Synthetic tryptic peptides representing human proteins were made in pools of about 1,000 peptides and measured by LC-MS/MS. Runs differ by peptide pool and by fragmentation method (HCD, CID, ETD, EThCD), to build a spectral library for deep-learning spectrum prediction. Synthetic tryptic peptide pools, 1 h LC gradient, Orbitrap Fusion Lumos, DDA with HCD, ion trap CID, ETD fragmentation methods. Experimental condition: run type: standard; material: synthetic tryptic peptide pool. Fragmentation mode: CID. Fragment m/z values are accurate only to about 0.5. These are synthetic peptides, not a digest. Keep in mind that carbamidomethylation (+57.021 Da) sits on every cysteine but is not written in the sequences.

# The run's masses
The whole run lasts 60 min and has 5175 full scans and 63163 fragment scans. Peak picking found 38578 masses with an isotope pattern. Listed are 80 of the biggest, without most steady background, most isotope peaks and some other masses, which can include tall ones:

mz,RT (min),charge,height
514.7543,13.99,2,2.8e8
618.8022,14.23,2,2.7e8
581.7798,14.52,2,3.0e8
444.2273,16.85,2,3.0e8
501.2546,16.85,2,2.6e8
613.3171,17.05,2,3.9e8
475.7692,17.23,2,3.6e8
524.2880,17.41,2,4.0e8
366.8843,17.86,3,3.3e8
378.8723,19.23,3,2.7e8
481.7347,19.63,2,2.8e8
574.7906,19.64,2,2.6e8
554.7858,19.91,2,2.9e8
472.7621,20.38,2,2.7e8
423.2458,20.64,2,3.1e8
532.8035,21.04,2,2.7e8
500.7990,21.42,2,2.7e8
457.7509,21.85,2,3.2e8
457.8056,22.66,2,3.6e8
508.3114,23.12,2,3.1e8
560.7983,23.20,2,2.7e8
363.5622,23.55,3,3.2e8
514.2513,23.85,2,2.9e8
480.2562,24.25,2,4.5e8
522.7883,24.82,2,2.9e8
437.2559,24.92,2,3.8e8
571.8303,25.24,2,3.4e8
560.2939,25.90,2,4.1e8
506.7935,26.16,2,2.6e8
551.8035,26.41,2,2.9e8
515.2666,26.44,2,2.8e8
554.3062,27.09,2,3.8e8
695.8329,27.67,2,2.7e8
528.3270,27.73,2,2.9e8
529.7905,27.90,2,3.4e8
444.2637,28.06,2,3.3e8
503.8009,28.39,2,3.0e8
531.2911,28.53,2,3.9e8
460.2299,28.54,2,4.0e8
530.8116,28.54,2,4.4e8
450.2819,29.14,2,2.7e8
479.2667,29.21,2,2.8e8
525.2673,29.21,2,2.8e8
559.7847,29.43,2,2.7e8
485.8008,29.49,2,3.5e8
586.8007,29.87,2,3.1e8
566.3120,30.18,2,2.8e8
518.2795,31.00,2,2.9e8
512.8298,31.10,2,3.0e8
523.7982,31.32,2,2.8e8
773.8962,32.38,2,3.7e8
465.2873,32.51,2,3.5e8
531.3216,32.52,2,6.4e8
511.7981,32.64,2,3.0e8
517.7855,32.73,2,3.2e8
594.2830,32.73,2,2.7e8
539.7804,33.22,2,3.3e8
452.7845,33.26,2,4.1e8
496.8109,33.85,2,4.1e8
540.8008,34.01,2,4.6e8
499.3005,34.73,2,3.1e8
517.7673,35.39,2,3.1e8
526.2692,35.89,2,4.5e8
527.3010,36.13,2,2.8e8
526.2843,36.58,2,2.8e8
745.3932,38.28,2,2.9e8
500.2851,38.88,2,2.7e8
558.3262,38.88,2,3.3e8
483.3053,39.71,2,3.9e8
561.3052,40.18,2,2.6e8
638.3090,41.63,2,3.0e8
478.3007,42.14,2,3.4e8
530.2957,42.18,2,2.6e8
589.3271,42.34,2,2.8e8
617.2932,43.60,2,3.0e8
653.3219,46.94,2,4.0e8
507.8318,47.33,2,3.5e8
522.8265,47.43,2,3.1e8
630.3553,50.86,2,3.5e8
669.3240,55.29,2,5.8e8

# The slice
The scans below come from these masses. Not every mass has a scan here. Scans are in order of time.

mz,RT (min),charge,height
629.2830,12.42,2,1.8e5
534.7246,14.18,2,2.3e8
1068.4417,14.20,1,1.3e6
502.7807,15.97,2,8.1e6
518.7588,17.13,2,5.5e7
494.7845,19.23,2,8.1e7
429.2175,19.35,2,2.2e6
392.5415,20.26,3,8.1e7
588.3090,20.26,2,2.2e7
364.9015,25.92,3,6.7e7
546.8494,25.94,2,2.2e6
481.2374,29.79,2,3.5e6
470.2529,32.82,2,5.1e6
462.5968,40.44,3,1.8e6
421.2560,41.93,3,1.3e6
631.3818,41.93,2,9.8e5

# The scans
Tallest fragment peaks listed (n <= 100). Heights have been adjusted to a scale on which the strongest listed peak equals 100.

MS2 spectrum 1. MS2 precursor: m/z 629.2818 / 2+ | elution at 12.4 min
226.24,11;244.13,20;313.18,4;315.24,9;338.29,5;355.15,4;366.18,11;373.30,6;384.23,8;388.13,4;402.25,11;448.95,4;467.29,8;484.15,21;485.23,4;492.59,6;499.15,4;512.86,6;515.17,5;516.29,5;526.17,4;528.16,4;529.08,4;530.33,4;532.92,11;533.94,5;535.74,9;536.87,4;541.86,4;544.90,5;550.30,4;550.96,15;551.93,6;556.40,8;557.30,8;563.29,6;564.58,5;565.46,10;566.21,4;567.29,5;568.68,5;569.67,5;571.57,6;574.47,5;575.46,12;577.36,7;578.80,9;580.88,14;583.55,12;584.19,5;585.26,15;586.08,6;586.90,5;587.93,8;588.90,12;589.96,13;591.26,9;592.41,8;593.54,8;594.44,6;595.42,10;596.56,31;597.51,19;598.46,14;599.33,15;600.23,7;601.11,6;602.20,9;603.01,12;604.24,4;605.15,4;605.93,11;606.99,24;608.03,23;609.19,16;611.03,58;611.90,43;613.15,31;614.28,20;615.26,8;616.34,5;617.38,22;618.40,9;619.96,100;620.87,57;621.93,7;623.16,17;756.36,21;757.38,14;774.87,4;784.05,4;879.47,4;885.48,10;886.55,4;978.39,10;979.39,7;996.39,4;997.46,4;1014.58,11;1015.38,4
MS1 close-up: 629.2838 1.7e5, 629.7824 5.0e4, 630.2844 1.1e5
Proposed sequence: ENEEEPQSAPK (high)
Identified fragments: [(315.24, "y3"), (402.25, "y4"), (530.33, "y5"), (756.36, "y7"), (885.48, "y8"), (373.30, "b3"), (384.23, "y4-18"), (355.15, "b3-18"), (484.15, "b4-18"), (226.24, "y2-18 or b2-18"), (244.13, "y2 or b2"), (1014.58, "y9 or b9"), (619.96, "precursor-18^2"), (886.55, "y8 M+1")]

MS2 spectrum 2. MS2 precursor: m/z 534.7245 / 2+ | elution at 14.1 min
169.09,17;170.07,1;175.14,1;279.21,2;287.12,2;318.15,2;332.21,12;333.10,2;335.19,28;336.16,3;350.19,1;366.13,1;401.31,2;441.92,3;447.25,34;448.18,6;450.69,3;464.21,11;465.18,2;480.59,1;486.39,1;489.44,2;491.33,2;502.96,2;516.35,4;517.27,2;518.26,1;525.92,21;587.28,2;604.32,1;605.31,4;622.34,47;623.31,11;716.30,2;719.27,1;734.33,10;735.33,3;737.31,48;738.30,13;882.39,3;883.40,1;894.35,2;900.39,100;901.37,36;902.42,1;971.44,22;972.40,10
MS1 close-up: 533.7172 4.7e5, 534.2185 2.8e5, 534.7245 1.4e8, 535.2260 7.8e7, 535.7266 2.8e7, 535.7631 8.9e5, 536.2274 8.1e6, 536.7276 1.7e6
Proposed sequence: PAYDSAECR (very high)
Identified fragments: [(175.14, "y1"), (335.19, "y2"), (464.21, "y3"), (622.34, "y5"), (737.31, "y6"), (900.39, "y7"), (450.69, "y7^2"), (971.44, "y8"), (169.09, "b2"), (332.21, "b3"), (447.25, "b4"), (734.33, "b7"), (894.35, "b8"), (882.39, "y7-18"), (441.92, "y7-18^2"), (516.35, "b5-18"), (587.28, "b6-18"), (716.30, "b7-18"), (525.92, "precursor-18^2"), (448.18, "b4 M+1"), (465.18, "y3 M+1"), (623.31, "y5 M+1"), (735.33, "b7 M+1"), (738.30, "y6 M+1"), (901.37, "y7 M+1"), (972.40, "y8 M+1")]

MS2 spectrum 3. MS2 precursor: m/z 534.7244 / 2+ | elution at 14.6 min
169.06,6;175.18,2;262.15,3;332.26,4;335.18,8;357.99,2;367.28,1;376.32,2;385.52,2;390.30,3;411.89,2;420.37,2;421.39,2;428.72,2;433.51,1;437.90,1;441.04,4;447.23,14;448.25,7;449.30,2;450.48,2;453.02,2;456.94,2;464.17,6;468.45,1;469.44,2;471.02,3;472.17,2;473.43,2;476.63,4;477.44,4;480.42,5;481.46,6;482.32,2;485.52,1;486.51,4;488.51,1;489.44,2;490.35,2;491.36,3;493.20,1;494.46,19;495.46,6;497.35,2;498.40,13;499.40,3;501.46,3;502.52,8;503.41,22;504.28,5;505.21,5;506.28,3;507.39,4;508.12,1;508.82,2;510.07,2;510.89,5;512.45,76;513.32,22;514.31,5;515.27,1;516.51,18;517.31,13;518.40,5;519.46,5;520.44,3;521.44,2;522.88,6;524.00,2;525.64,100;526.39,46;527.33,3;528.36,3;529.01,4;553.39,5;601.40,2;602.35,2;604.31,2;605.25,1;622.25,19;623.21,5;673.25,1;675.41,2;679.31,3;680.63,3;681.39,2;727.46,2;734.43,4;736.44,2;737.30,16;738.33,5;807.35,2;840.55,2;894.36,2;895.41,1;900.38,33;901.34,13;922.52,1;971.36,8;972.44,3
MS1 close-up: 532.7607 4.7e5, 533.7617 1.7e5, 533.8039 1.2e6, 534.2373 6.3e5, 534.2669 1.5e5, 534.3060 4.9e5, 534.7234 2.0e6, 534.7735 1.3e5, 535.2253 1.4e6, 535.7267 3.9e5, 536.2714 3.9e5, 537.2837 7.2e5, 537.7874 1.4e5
The same precursor as scan 2 and at about the same time. The peaks in common include scan 2's b4, b7, y2, y3, y5, y6, y7 and y8.
Proposed sequence: PAYDSAECR (very high)
Identified fragments: [(335.18, "y2"), (464.17, "y3"), (622.25, "y5"), (737.30, "y6"), (900.38, "y7"), (971.36, "y8"), (169.06, "b2"), (332.26, "b3"), (447.23, "b4"), (734.43, "b7"), (604.31, "y5-18"), (525.64, "precursor-18^2"), (623.21, "y5 M+1"), (738.33, "y6 M+1"), (901.34, "y7 M+1"), (972.44, "y8 M+1")]

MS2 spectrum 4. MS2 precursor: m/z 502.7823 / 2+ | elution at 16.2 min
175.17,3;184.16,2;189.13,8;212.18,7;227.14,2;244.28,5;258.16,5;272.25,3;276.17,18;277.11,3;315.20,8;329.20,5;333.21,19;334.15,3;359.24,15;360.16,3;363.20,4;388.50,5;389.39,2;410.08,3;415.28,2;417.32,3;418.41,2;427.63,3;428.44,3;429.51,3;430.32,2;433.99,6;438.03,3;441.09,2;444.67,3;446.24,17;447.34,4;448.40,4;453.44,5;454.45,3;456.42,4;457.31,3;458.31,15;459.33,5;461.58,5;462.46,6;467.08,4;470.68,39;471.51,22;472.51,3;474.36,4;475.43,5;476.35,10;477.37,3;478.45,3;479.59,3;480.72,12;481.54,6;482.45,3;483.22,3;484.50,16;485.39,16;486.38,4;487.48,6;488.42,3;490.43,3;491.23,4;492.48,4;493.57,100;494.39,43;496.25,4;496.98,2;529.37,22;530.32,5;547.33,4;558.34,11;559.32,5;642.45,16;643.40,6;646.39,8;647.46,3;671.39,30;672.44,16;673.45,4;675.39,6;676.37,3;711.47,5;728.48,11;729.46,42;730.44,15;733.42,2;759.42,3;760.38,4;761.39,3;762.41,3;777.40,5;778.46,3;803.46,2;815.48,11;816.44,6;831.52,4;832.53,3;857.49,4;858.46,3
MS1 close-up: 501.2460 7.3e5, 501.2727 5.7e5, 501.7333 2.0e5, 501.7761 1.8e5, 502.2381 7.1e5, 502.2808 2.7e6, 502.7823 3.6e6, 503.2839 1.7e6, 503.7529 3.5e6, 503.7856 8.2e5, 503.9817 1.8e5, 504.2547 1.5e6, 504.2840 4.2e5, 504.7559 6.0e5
Proposed sequence: M(+15.99)KSLAVSPR (very high)
Identified fragments: [(175.17, "y1"), (272.25, "y2"), (359.24, "y3"), (458.31, "y4"), (529.37, "y5"), (642.45, "y6"), (729.46, "y7"), (276.17, "b2"), (363.20, "b3"), (476.35, "b4"), (547.33, "b5"), (646.39, "b6"), (733.42, "b7"), (711.47, "y7-18"), (258.16, "b2-18"), (493.57, "precursor-18^2"), (360.16, "y3 M+1"), (477.37, "b4 M+1"), (643.40, "y6 M+1"), (647.46, "b6 M+1"), (730.44, "y7 M+1")]

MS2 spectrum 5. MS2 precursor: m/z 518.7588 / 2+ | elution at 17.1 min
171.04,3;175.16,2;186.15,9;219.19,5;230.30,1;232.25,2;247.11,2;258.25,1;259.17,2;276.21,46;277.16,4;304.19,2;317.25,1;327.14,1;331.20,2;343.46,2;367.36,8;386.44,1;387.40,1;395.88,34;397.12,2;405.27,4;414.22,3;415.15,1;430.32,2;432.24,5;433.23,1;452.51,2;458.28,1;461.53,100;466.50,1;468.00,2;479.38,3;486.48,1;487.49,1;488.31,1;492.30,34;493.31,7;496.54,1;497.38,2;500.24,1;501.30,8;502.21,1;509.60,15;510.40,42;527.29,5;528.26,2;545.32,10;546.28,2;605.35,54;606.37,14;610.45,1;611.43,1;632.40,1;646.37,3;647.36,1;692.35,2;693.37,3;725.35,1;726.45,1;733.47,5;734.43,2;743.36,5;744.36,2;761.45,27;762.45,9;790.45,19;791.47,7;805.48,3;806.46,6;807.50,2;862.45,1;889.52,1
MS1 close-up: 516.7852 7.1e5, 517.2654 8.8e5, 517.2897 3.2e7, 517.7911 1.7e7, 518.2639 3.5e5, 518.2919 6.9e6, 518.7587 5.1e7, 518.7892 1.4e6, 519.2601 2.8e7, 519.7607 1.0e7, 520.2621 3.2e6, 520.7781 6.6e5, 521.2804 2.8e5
Proposed sequence: DMGKLSETR (very high)
Identified fragments: [(276.21, "y2"), (405.27, "y3"), (492.30, "y4"), (605.35, "y5"), (733.47, "y6"), (367.36, "y6^2"), (790.45, "y7"), (395.88, "y7^2"), (461.53, "y8^2"), (247.11, "b2"), (304.19, "b3"), (432.24, "b4"), (545.32, "b5"), (761.45, "b7"), (414.22, "b4-18"), (527.29, "b5-18"), (743.36, "b7-18"), (219.19, "a2"), (509.60, "precursor-18^2"), (433.23, "b4 M+1"), (493.31, "y4 M+1"), (546.28, "b5 M+1"), (606.37, "y5 M+1"), (734.43, "y6 M+1"), (762.45, "b7 M+1"), (791.47, "y7 M+1")]

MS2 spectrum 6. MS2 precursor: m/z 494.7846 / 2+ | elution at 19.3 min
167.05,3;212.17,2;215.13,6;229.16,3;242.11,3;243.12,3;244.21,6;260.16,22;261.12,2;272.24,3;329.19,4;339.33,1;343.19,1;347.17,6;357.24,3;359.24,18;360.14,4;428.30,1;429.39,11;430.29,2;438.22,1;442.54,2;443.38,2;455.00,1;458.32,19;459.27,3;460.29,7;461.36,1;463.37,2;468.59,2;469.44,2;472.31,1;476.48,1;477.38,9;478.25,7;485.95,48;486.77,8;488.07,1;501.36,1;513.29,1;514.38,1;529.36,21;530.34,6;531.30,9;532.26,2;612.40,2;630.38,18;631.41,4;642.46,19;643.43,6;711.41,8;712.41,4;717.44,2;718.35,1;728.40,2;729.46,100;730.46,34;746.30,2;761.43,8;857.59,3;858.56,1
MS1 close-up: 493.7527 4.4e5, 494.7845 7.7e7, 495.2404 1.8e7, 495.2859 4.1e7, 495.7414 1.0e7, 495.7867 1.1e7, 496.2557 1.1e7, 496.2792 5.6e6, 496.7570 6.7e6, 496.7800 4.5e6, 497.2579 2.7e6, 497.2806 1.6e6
Against scan 4, the neutral mass is about 16.00 Da lighter. Recurring here: scan 4's y2, y3, y4, y5, y6 and y7. Moved by the same mass: that scan's b2 to 260.16, b3 to 347.17, b4 to 460.29, b5 to 531.30, b6 to 630.38.
Proposed sequence: MKSLAVSPR (very high)
Identified fragments: [(272.24, "y2"), (359.24, "y3"), (458.32, "y4"), (529.36, "y5"), (642.46, "y6"), (729.46, "y7"), (857.59, "y8"), (429.39, "y8^2"), (260.16, "b2"), (347.17, "b3"), (460.29, "b4"), (531.30, "b5"), (630.38, "b6"), (717.44, "b7"), (711.41, "y7-18"), (242.11, "b2-18"), (329.19, "b3-18"), (485.95, "precursor-18^2"), (360.14, "y3 M+1"), (459.27, "y4 M+1"), (461.36, "b4 M+1"), (530.34, "y5 M+1"), (532.26, "b5 M+1"), (631.41, "b6 M+1"), (643.43, "y6 M+1"), (718.35, "b7 M+1"), (730.46, "y7 M+1"), (858.56, "y8 M+1")]

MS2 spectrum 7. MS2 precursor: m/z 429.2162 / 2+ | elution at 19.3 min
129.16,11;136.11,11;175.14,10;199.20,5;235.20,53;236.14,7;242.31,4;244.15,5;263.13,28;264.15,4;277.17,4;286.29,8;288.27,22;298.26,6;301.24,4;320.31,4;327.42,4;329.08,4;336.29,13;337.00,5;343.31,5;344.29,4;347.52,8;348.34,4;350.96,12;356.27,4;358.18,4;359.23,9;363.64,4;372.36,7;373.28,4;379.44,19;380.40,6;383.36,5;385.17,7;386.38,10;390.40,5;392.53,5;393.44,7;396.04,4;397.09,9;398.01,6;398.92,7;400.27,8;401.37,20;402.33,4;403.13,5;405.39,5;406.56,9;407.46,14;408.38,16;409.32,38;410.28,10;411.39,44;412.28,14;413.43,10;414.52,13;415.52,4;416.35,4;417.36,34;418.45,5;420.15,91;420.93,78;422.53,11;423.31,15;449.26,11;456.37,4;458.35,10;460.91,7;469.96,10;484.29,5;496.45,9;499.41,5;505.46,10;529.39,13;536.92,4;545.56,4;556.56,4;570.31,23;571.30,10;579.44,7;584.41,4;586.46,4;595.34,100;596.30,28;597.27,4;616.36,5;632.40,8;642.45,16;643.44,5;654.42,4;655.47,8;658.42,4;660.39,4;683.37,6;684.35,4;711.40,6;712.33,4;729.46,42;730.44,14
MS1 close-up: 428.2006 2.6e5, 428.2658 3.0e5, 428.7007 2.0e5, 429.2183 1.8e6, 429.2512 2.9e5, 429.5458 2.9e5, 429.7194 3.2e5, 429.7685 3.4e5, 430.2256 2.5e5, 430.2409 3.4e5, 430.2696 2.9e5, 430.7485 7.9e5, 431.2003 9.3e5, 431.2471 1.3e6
Proposed sequence: none found

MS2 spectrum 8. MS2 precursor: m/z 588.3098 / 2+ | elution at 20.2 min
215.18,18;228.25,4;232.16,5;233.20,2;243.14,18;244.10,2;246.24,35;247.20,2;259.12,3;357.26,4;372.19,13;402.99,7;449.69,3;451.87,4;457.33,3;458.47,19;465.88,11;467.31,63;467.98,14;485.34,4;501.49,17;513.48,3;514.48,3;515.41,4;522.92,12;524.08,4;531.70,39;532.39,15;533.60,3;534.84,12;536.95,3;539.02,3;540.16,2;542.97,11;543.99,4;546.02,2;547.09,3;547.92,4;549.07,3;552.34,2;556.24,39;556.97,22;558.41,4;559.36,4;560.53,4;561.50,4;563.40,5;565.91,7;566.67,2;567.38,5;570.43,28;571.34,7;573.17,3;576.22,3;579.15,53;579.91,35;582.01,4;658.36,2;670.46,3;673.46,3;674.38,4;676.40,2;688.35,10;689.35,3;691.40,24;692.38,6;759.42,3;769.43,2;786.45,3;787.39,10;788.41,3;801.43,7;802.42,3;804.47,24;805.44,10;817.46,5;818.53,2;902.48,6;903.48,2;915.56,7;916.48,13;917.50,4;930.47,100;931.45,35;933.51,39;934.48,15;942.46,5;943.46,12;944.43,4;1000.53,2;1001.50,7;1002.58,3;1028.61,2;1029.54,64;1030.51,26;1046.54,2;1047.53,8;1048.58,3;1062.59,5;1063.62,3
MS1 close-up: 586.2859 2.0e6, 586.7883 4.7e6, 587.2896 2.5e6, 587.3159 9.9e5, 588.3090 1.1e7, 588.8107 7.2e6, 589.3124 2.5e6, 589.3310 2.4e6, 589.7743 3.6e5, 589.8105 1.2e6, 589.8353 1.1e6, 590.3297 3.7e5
Proposed sequence: IEELCREVK (very high)
Identified fragments: [(246.24, "y2"), (691.40, "y5"), (804.47, "y6"), (933.51, "y7"), (1062.59, "y8"), (531.70, "y8^2"), (243.14, "b2"), (372.19, "b3"), (485.34, "b4"), (801.43, "b6"), (930.47, "b7"), (465.88, "b7^2"), (1029.54, "b8"), (228.25, "y2-18"), (357.26, "y3-18"), (673.46, "y5-18"), (674.38, "y5-17"), (786.45, "y6-18"), (787.39, "y6-17"), (915.56, "y7-18"), (916.48, "y7-17"), (458.47, "y7-18^2"), (522.92, "y8-18^2"), (215.18, "a2"), (902.48, "a7"), (467.31, "y7^2 or b4-18"), (579.15, "precursor-18^2"), (692.38, "y5 M+1"), (788.41, "y6-17 M+1"), (802.42, "b6 M+1"), (805.44, "y6 M+1"), (917.50, "y7-17 M+1"), (931.45, "b7 M+1"), (934.48, "y7 M+1"), (1030.51, "b8 M+1"), (1063.62, "y8 M+1")]

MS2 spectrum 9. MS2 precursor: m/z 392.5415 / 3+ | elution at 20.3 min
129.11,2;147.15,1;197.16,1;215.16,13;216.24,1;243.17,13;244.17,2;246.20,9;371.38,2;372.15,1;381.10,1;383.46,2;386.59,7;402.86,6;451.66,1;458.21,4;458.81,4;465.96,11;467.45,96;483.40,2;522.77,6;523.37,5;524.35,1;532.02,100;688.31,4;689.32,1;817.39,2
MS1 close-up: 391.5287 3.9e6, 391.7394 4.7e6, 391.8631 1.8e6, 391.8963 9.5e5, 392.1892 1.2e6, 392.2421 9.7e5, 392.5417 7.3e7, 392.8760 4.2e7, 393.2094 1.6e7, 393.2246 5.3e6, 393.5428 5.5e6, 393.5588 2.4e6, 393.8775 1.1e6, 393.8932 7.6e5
The same neutral mass as scan 8, in a different charge state and at about the same time. The peaks in common include scan 8's b7^2, y2 and y8^2.
Proposed sequence: IEELCREVK (very high)
Identified fragments: [(246.20, "y2"), (402.86, "y6^2"), (467.45, "y7^2"), (532.02, "y8^2"), (465.96, "b7^2"), (458.21, "y7-18^2"), (522.77, "y8-18^2"), (215.16, "a2"), (243.17, "b2 or b4^2"), (386.59, "precursor-18^3")]

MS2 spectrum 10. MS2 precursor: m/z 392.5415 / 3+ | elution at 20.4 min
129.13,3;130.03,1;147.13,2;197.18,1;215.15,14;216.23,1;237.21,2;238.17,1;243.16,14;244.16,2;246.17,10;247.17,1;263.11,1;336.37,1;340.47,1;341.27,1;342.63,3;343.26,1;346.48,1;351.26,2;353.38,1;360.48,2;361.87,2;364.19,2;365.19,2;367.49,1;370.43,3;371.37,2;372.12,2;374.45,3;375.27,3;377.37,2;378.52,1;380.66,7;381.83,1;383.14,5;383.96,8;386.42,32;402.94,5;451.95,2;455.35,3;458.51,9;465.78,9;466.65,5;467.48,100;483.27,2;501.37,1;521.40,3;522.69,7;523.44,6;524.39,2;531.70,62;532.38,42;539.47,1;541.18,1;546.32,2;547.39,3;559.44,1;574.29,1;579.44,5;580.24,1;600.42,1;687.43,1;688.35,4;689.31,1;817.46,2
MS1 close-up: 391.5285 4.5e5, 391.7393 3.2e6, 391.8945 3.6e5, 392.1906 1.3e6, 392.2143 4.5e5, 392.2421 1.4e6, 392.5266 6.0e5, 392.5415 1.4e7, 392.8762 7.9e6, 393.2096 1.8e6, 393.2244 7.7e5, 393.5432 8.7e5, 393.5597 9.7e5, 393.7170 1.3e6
Same precursor as scan 9 and at about the same time. Shared peaks include scan 9's b7^2, y2, y6^2, y7^2 and y8^2.
Proposed sequence: IEELCREVK (very high)
Identified fragments: [(246.17, "y2"), (375.27, "y3"), (402.94, "y6^2"), (467.48, "y7^2"), (531.70, "y8^2"), (465.78, "b7^2"), (129.13, "y1-18"), (458.51, "y7-18^2"), (215.15, "a2"), (243.16, "b2 or b4^2"), (386.42, "precursor-18^3")]

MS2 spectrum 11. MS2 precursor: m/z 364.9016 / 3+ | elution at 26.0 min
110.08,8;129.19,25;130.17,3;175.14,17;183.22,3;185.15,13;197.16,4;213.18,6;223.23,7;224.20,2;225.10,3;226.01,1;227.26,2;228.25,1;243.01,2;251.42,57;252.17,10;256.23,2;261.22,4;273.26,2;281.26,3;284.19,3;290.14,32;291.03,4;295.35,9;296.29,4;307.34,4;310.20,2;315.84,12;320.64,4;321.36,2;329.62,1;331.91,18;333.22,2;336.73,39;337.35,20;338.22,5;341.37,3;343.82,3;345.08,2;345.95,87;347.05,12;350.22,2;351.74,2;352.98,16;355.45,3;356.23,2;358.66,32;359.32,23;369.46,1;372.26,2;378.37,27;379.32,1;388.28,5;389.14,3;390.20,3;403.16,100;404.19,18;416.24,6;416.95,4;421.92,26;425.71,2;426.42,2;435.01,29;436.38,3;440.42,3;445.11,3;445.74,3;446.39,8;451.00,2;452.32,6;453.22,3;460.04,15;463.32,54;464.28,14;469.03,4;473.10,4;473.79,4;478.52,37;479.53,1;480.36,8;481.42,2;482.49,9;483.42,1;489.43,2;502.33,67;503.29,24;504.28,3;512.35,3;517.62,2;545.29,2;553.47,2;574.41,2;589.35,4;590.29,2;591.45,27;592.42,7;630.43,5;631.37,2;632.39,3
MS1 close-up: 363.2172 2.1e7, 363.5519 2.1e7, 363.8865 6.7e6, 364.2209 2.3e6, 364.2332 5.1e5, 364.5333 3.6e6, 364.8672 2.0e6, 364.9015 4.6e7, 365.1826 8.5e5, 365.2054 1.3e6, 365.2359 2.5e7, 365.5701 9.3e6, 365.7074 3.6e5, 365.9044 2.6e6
Proposed sequence: HLLVKVIDR (high)
Identified fragments: [(175.14, "y1"), (290.14, "y2"), (403.16, "y3"), (502.33, "y4"), (630.43, "y5"), (315.84, "y5^2"), (421.92, "y7^2"), (478.52, "y8^2"), (463.32, "b4"), (591.45, "b5"), (345.95, "b6^2"), (460.04, "b8^2"), (336.73, "b6-18^2"), (404.19, "y3 M+1"), (464.28, "b4 M+1"), (503.29, "y4 M+1"), (592.42, "b5 M+1"), (631.37, "y5 M+1")]

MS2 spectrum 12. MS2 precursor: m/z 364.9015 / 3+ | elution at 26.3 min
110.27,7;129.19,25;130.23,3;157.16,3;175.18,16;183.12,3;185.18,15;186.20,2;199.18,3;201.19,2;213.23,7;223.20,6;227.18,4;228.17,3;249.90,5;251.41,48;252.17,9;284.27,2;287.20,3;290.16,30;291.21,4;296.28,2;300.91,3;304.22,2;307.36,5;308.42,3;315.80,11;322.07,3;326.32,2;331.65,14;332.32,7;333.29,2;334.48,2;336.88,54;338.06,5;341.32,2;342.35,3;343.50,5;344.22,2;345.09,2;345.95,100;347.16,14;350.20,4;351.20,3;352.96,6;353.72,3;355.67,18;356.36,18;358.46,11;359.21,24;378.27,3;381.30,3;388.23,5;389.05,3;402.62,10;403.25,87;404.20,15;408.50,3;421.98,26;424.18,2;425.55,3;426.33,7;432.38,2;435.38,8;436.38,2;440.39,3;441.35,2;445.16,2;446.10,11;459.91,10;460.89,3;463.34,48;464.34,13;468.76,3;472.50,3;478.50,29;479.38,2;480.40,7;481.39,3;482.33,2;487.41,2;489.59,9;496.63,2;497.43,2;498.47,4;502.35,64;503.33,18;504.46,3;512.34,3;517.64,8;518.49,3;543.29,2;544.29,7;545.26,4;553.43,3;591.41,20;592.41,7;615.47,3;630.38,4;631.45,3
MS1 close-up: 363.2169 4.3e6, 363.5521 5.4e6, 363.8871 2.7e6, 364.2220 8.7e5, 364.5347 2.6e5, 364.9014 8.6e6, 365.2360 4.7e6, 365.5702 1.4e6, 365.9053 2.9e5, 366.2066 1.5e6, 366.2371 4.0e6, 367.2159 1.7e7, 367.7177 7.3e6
Same precursor as scan 11 and at about the same time. Shared peaks include scan 11's y1, y2, y3, y4, y5, y5^2, y7^2 and y8^2.
Proposed sequence: HLLVKVIDR (very high)
Identified fragments: [(175.18, "y1"), (290.16, "y2"), (403.25, "y3"), (502.35, "y4"), (630.38, "y5"), (315.80, "y5^2"), (421.98, "y7^2"), (478.50, "y8^2"), (463.34, "b4"), (591.41, "b5"), (345.95, "b6^2"), (402.62, "b7^2"), (459.91, "b8^2"), (356.36, "y6-18^2"), (336.88, "b6-18^2"), (359.21, "precursor-18^3"), (404.20, "y3 M+1"), (464.34, "b4 M+1"), (503.33, "y4 M+1"), (592.41, "b5 M+1")]

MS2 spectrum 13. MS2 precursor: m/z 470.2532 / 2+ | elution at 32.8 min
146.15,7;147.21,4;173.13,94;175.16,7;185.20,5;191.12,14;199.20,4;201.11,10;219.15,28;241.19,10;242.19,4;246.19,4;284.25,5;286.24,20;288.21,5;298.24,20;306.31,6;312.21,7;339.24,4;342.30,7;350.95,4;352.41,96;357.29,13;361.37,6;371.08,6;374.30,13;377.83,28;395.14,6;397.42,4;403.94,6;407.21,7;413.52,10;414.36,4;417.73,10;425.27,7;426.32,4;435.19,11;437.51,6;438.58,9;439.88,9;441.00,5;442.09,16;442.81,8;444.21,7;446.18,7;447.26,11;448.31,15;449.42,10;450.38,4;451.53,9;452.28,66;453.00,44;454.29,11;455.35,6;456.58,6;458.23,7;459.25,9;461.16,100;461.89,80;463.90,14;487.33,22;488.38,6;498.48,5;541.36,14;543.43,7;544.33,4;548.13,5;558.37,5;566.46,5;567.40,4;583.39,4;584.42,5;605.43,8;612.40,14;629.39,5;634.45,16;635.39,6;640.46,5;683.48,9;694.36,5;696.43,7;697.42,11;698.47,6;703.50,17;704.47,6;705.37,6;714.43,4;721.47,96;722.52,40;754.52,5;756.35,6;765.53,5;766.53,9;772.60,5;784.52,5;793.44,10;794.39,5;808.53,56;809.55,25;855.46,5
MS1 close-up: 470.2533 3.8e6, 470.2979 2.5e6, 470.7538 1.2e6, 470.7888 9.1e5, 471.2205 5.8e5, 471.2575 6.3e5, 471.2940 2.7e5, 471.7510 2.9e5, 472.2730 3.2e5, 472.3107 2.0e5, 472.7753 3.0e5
Proposed sequence: MSSFIQVK (very high)
Identified fragments: [(147.21, "y1"), (246.19, "y2"), (374.30, "y3"), (487.33, "y4"), (634.45, "y5"), (721.47, "y6"), (808.53, "y7"), (219.15, "b2"), (694.36, "b6"), (793.44, "b7"), (357.29, "y3-17"), (703.50, "y6-18"), (352.41, "y6-18^2"), (201.11, "b2-18"), (288.21, "b3-18"), (435.19, "b4-18"), (191.12, "a2"), (461.16, "precursor-18^2"), (488.38, "y4 M+1"), (635.39, "y5 M+1"), (722.52, "y6 M+1"), (794.39, "b7 M+1"), (809.55, "y7 M+1")]

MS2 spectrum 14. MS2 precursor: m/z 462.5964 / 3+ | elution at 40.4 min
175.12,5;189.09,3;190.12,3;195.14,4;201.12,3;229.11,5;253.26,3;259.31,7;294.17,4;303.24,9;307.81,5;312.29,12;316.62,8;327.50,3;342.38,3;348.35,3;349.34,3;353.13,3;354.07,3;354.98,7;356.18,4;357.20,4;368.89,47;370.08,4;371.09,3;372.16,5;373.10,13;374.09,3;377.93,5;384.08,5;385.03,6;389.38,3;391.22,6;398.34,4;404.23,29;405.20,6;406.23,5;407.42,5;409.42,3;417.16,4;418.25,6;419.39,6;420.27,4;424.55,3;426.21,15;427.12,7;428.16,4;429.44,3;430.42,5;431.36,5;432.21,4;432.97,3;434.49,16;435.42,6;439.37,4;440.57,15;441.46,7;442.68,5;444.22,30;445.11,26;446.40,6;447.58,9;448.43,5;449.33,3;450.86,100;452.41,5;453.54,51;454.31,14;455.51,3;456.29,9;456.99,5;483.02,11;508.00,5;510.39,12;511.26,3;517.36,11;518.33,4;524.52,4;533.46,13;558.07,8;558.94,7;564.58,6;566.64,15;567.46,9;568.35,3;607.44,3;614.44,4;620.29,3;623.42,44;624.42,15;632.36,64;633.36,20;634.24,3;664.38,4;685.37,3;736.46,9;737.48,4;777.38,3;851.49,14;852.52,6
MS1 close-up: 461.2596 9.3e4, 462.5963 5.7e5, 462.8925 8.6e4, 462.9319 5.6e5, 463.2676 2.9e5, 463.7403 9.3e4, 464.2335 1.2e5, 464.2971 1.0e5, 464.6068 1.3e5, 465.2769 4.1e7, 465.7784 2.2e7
Proposed sequence: EELRLLDLTQR (very high)
Identified fragments: [(175.12, "y1"), (303.24, "y2"), (404.23, "y3"), (517.36, "y4"), (632.36, "y5"), (316.62, "y5^2"), (373.10, "y6^2"), (372.16, "b3"), (510.39, "b4-18"), (623.42, "b5-18"), (312.29, "b5-18^2"), (736.46, "b6-18"), (368.89, "b6-18^2"), (851.49, "b7-18"), (426.21, "b7-18^2"), (483.02, "b8-18^2"), (533.46, "b9-18^2"), (405.20, "y3 M+1"), (518.33, "y4 M+1"), (624.42, "b5-18 M+1"), (633.36, "y5 M+1"), (737.48, "b6-18 M+1"), (852.52, "b7-18 M+1")]

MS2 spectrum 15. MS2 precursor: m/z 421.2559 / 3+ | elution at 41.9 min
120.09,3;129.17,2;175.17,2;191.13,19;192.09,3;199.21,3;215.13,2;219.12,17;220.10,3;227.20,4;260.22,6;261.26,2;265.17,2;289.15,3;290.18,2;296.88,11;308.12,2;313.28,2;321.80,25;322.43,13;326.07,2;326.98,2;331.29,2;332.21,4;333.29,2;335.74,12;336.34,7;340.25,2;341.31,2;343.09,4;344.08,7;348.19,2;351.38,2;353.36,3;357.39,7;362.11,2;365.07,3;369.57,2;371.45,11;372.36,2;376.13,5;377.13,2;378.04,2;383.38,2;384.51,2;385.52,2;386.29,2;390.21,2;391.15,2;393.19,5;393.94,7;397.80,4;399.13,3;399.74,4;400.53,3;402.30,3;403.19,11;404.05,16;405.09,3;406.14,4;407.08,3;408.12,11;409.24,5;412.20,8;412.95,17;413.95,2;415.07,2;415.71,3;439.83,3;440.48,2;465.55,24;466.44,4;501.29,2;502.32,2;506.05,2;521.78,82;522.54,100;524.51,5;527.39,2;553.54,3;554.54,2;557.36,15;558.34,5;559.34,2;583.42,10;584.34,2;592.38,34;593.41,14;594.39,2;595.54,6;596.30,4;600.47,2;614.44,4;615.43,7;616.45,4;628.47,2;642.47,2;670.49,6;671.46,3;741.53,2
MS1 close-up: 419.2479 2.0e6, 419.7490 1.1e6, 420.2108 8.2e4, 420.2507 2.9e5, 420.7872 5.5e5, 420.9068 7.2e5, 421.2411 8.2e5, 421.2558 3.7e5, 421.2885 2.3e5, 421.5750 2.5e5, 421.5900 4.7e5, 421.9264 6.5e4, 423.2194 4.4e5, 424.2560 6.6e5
Proposed sequence: TLKDVIALNFK (very high)
Identified fragments: [(408.12, "y3"), (592.38, "y5"), (296.88, "y5^2"), (403.19, "y7^2"), (215.13, "b2"), (557.36, "b5"), (670.49, "b6"), (335.74, "b6^2"), (741.53, "b7"), (371.45, "b7^2"), (120.09, "imm. F"), (593.41, "y5 M+1"), (671.46, "b6 M+1")]

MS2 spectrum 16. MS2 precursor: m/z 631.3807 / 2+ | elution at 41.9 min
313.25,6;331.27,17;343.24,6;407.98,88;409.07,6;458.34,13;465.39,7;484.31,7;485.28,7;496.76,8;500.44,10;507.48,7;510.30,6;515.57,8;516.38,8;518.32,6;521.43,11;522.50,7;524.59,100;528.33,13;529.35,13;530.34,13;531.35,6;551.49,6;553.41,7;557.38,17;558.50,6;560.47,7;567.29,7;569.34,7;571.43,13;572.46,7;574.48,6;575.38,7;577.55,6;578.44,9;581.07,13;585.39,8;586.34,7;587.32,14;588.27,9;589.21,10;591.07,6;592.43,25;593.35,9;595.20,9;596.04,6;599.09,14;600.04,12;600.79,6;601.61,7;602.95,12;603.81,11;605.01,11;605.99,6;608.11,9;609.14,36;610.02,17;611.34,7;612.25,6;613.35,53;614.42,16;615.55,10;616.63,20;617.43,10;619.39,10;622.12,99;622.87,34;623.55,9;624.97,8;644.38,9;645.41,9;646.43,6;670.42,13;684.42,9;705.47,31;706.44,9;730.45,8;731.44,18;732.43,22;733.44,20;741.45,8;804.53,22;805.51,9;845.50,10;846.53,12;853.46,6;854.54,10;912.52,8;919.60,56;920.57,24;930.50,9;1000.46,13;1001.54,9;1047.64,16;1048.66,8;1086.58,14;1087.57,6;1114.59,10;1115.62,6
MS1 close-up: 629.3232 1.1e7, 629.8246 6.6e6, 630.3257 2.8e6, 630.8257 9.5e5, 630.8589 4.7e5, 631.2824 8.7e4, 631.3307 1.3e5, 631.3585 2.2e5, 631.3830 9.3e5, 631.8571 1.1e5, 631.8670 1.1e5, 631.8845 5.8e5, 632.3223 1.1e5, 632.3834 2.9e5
The same neutral mass as scan 15, at another charge and at about the same time. Recurring here: that scan's b5, b6, b7 and y5.
Proposed sequence: TLKDVIALNFK (very high)
Identified fragments: [(521.43, "y4"), (592.43, "y5"), (705.47, "y6"), (804.53, "y7"), (919.60, "y8"), (1047.64, "y9"), (524.59, "y9^2"), (581.07, "y10^2"), (343.24, "b3"), (458.34, "b4"), (557.38, "b5"), (670.42, "b6"), (741.45, "b7"), (854.54, "b8"), (575.38, "y5-17"), (622.12, "precursor-18^2"), (558.50, "b5 M+1"), (593.35, "y5 M+1"), (706.44, "y6 M+1"), (805.51, "y7 M+1"), (920.57, "y8 M+1"), (1048.66, "y9 M+1")]

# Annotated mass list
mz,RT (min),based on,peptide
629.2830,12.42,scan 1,ENEEEPQSAPK
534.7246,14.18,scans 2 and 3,PAYDSAECR
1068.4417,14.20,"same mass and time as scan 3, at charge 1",PAYDSAECR
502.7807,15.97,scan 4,M(+15.99)KSLAVSPR
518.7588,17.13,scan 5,DMGKLSETR
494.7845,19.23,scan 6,MKSLAVSPR
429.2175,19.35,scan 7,unlabelled
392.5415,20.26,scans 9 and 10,IEELCREVK
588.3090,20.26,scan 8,IEELCREVK
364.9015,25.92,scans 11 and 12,HLLVKVIDR
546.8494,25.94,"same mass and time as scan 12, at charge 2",HLLVKVIDR
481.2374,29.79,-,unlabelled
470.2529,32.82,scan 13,MSSFIQVK
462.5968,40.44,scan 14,EELRLLDLTQR
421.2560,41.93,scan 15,TLKDVIALNFK
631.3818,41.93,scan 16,TLKDVIALNFK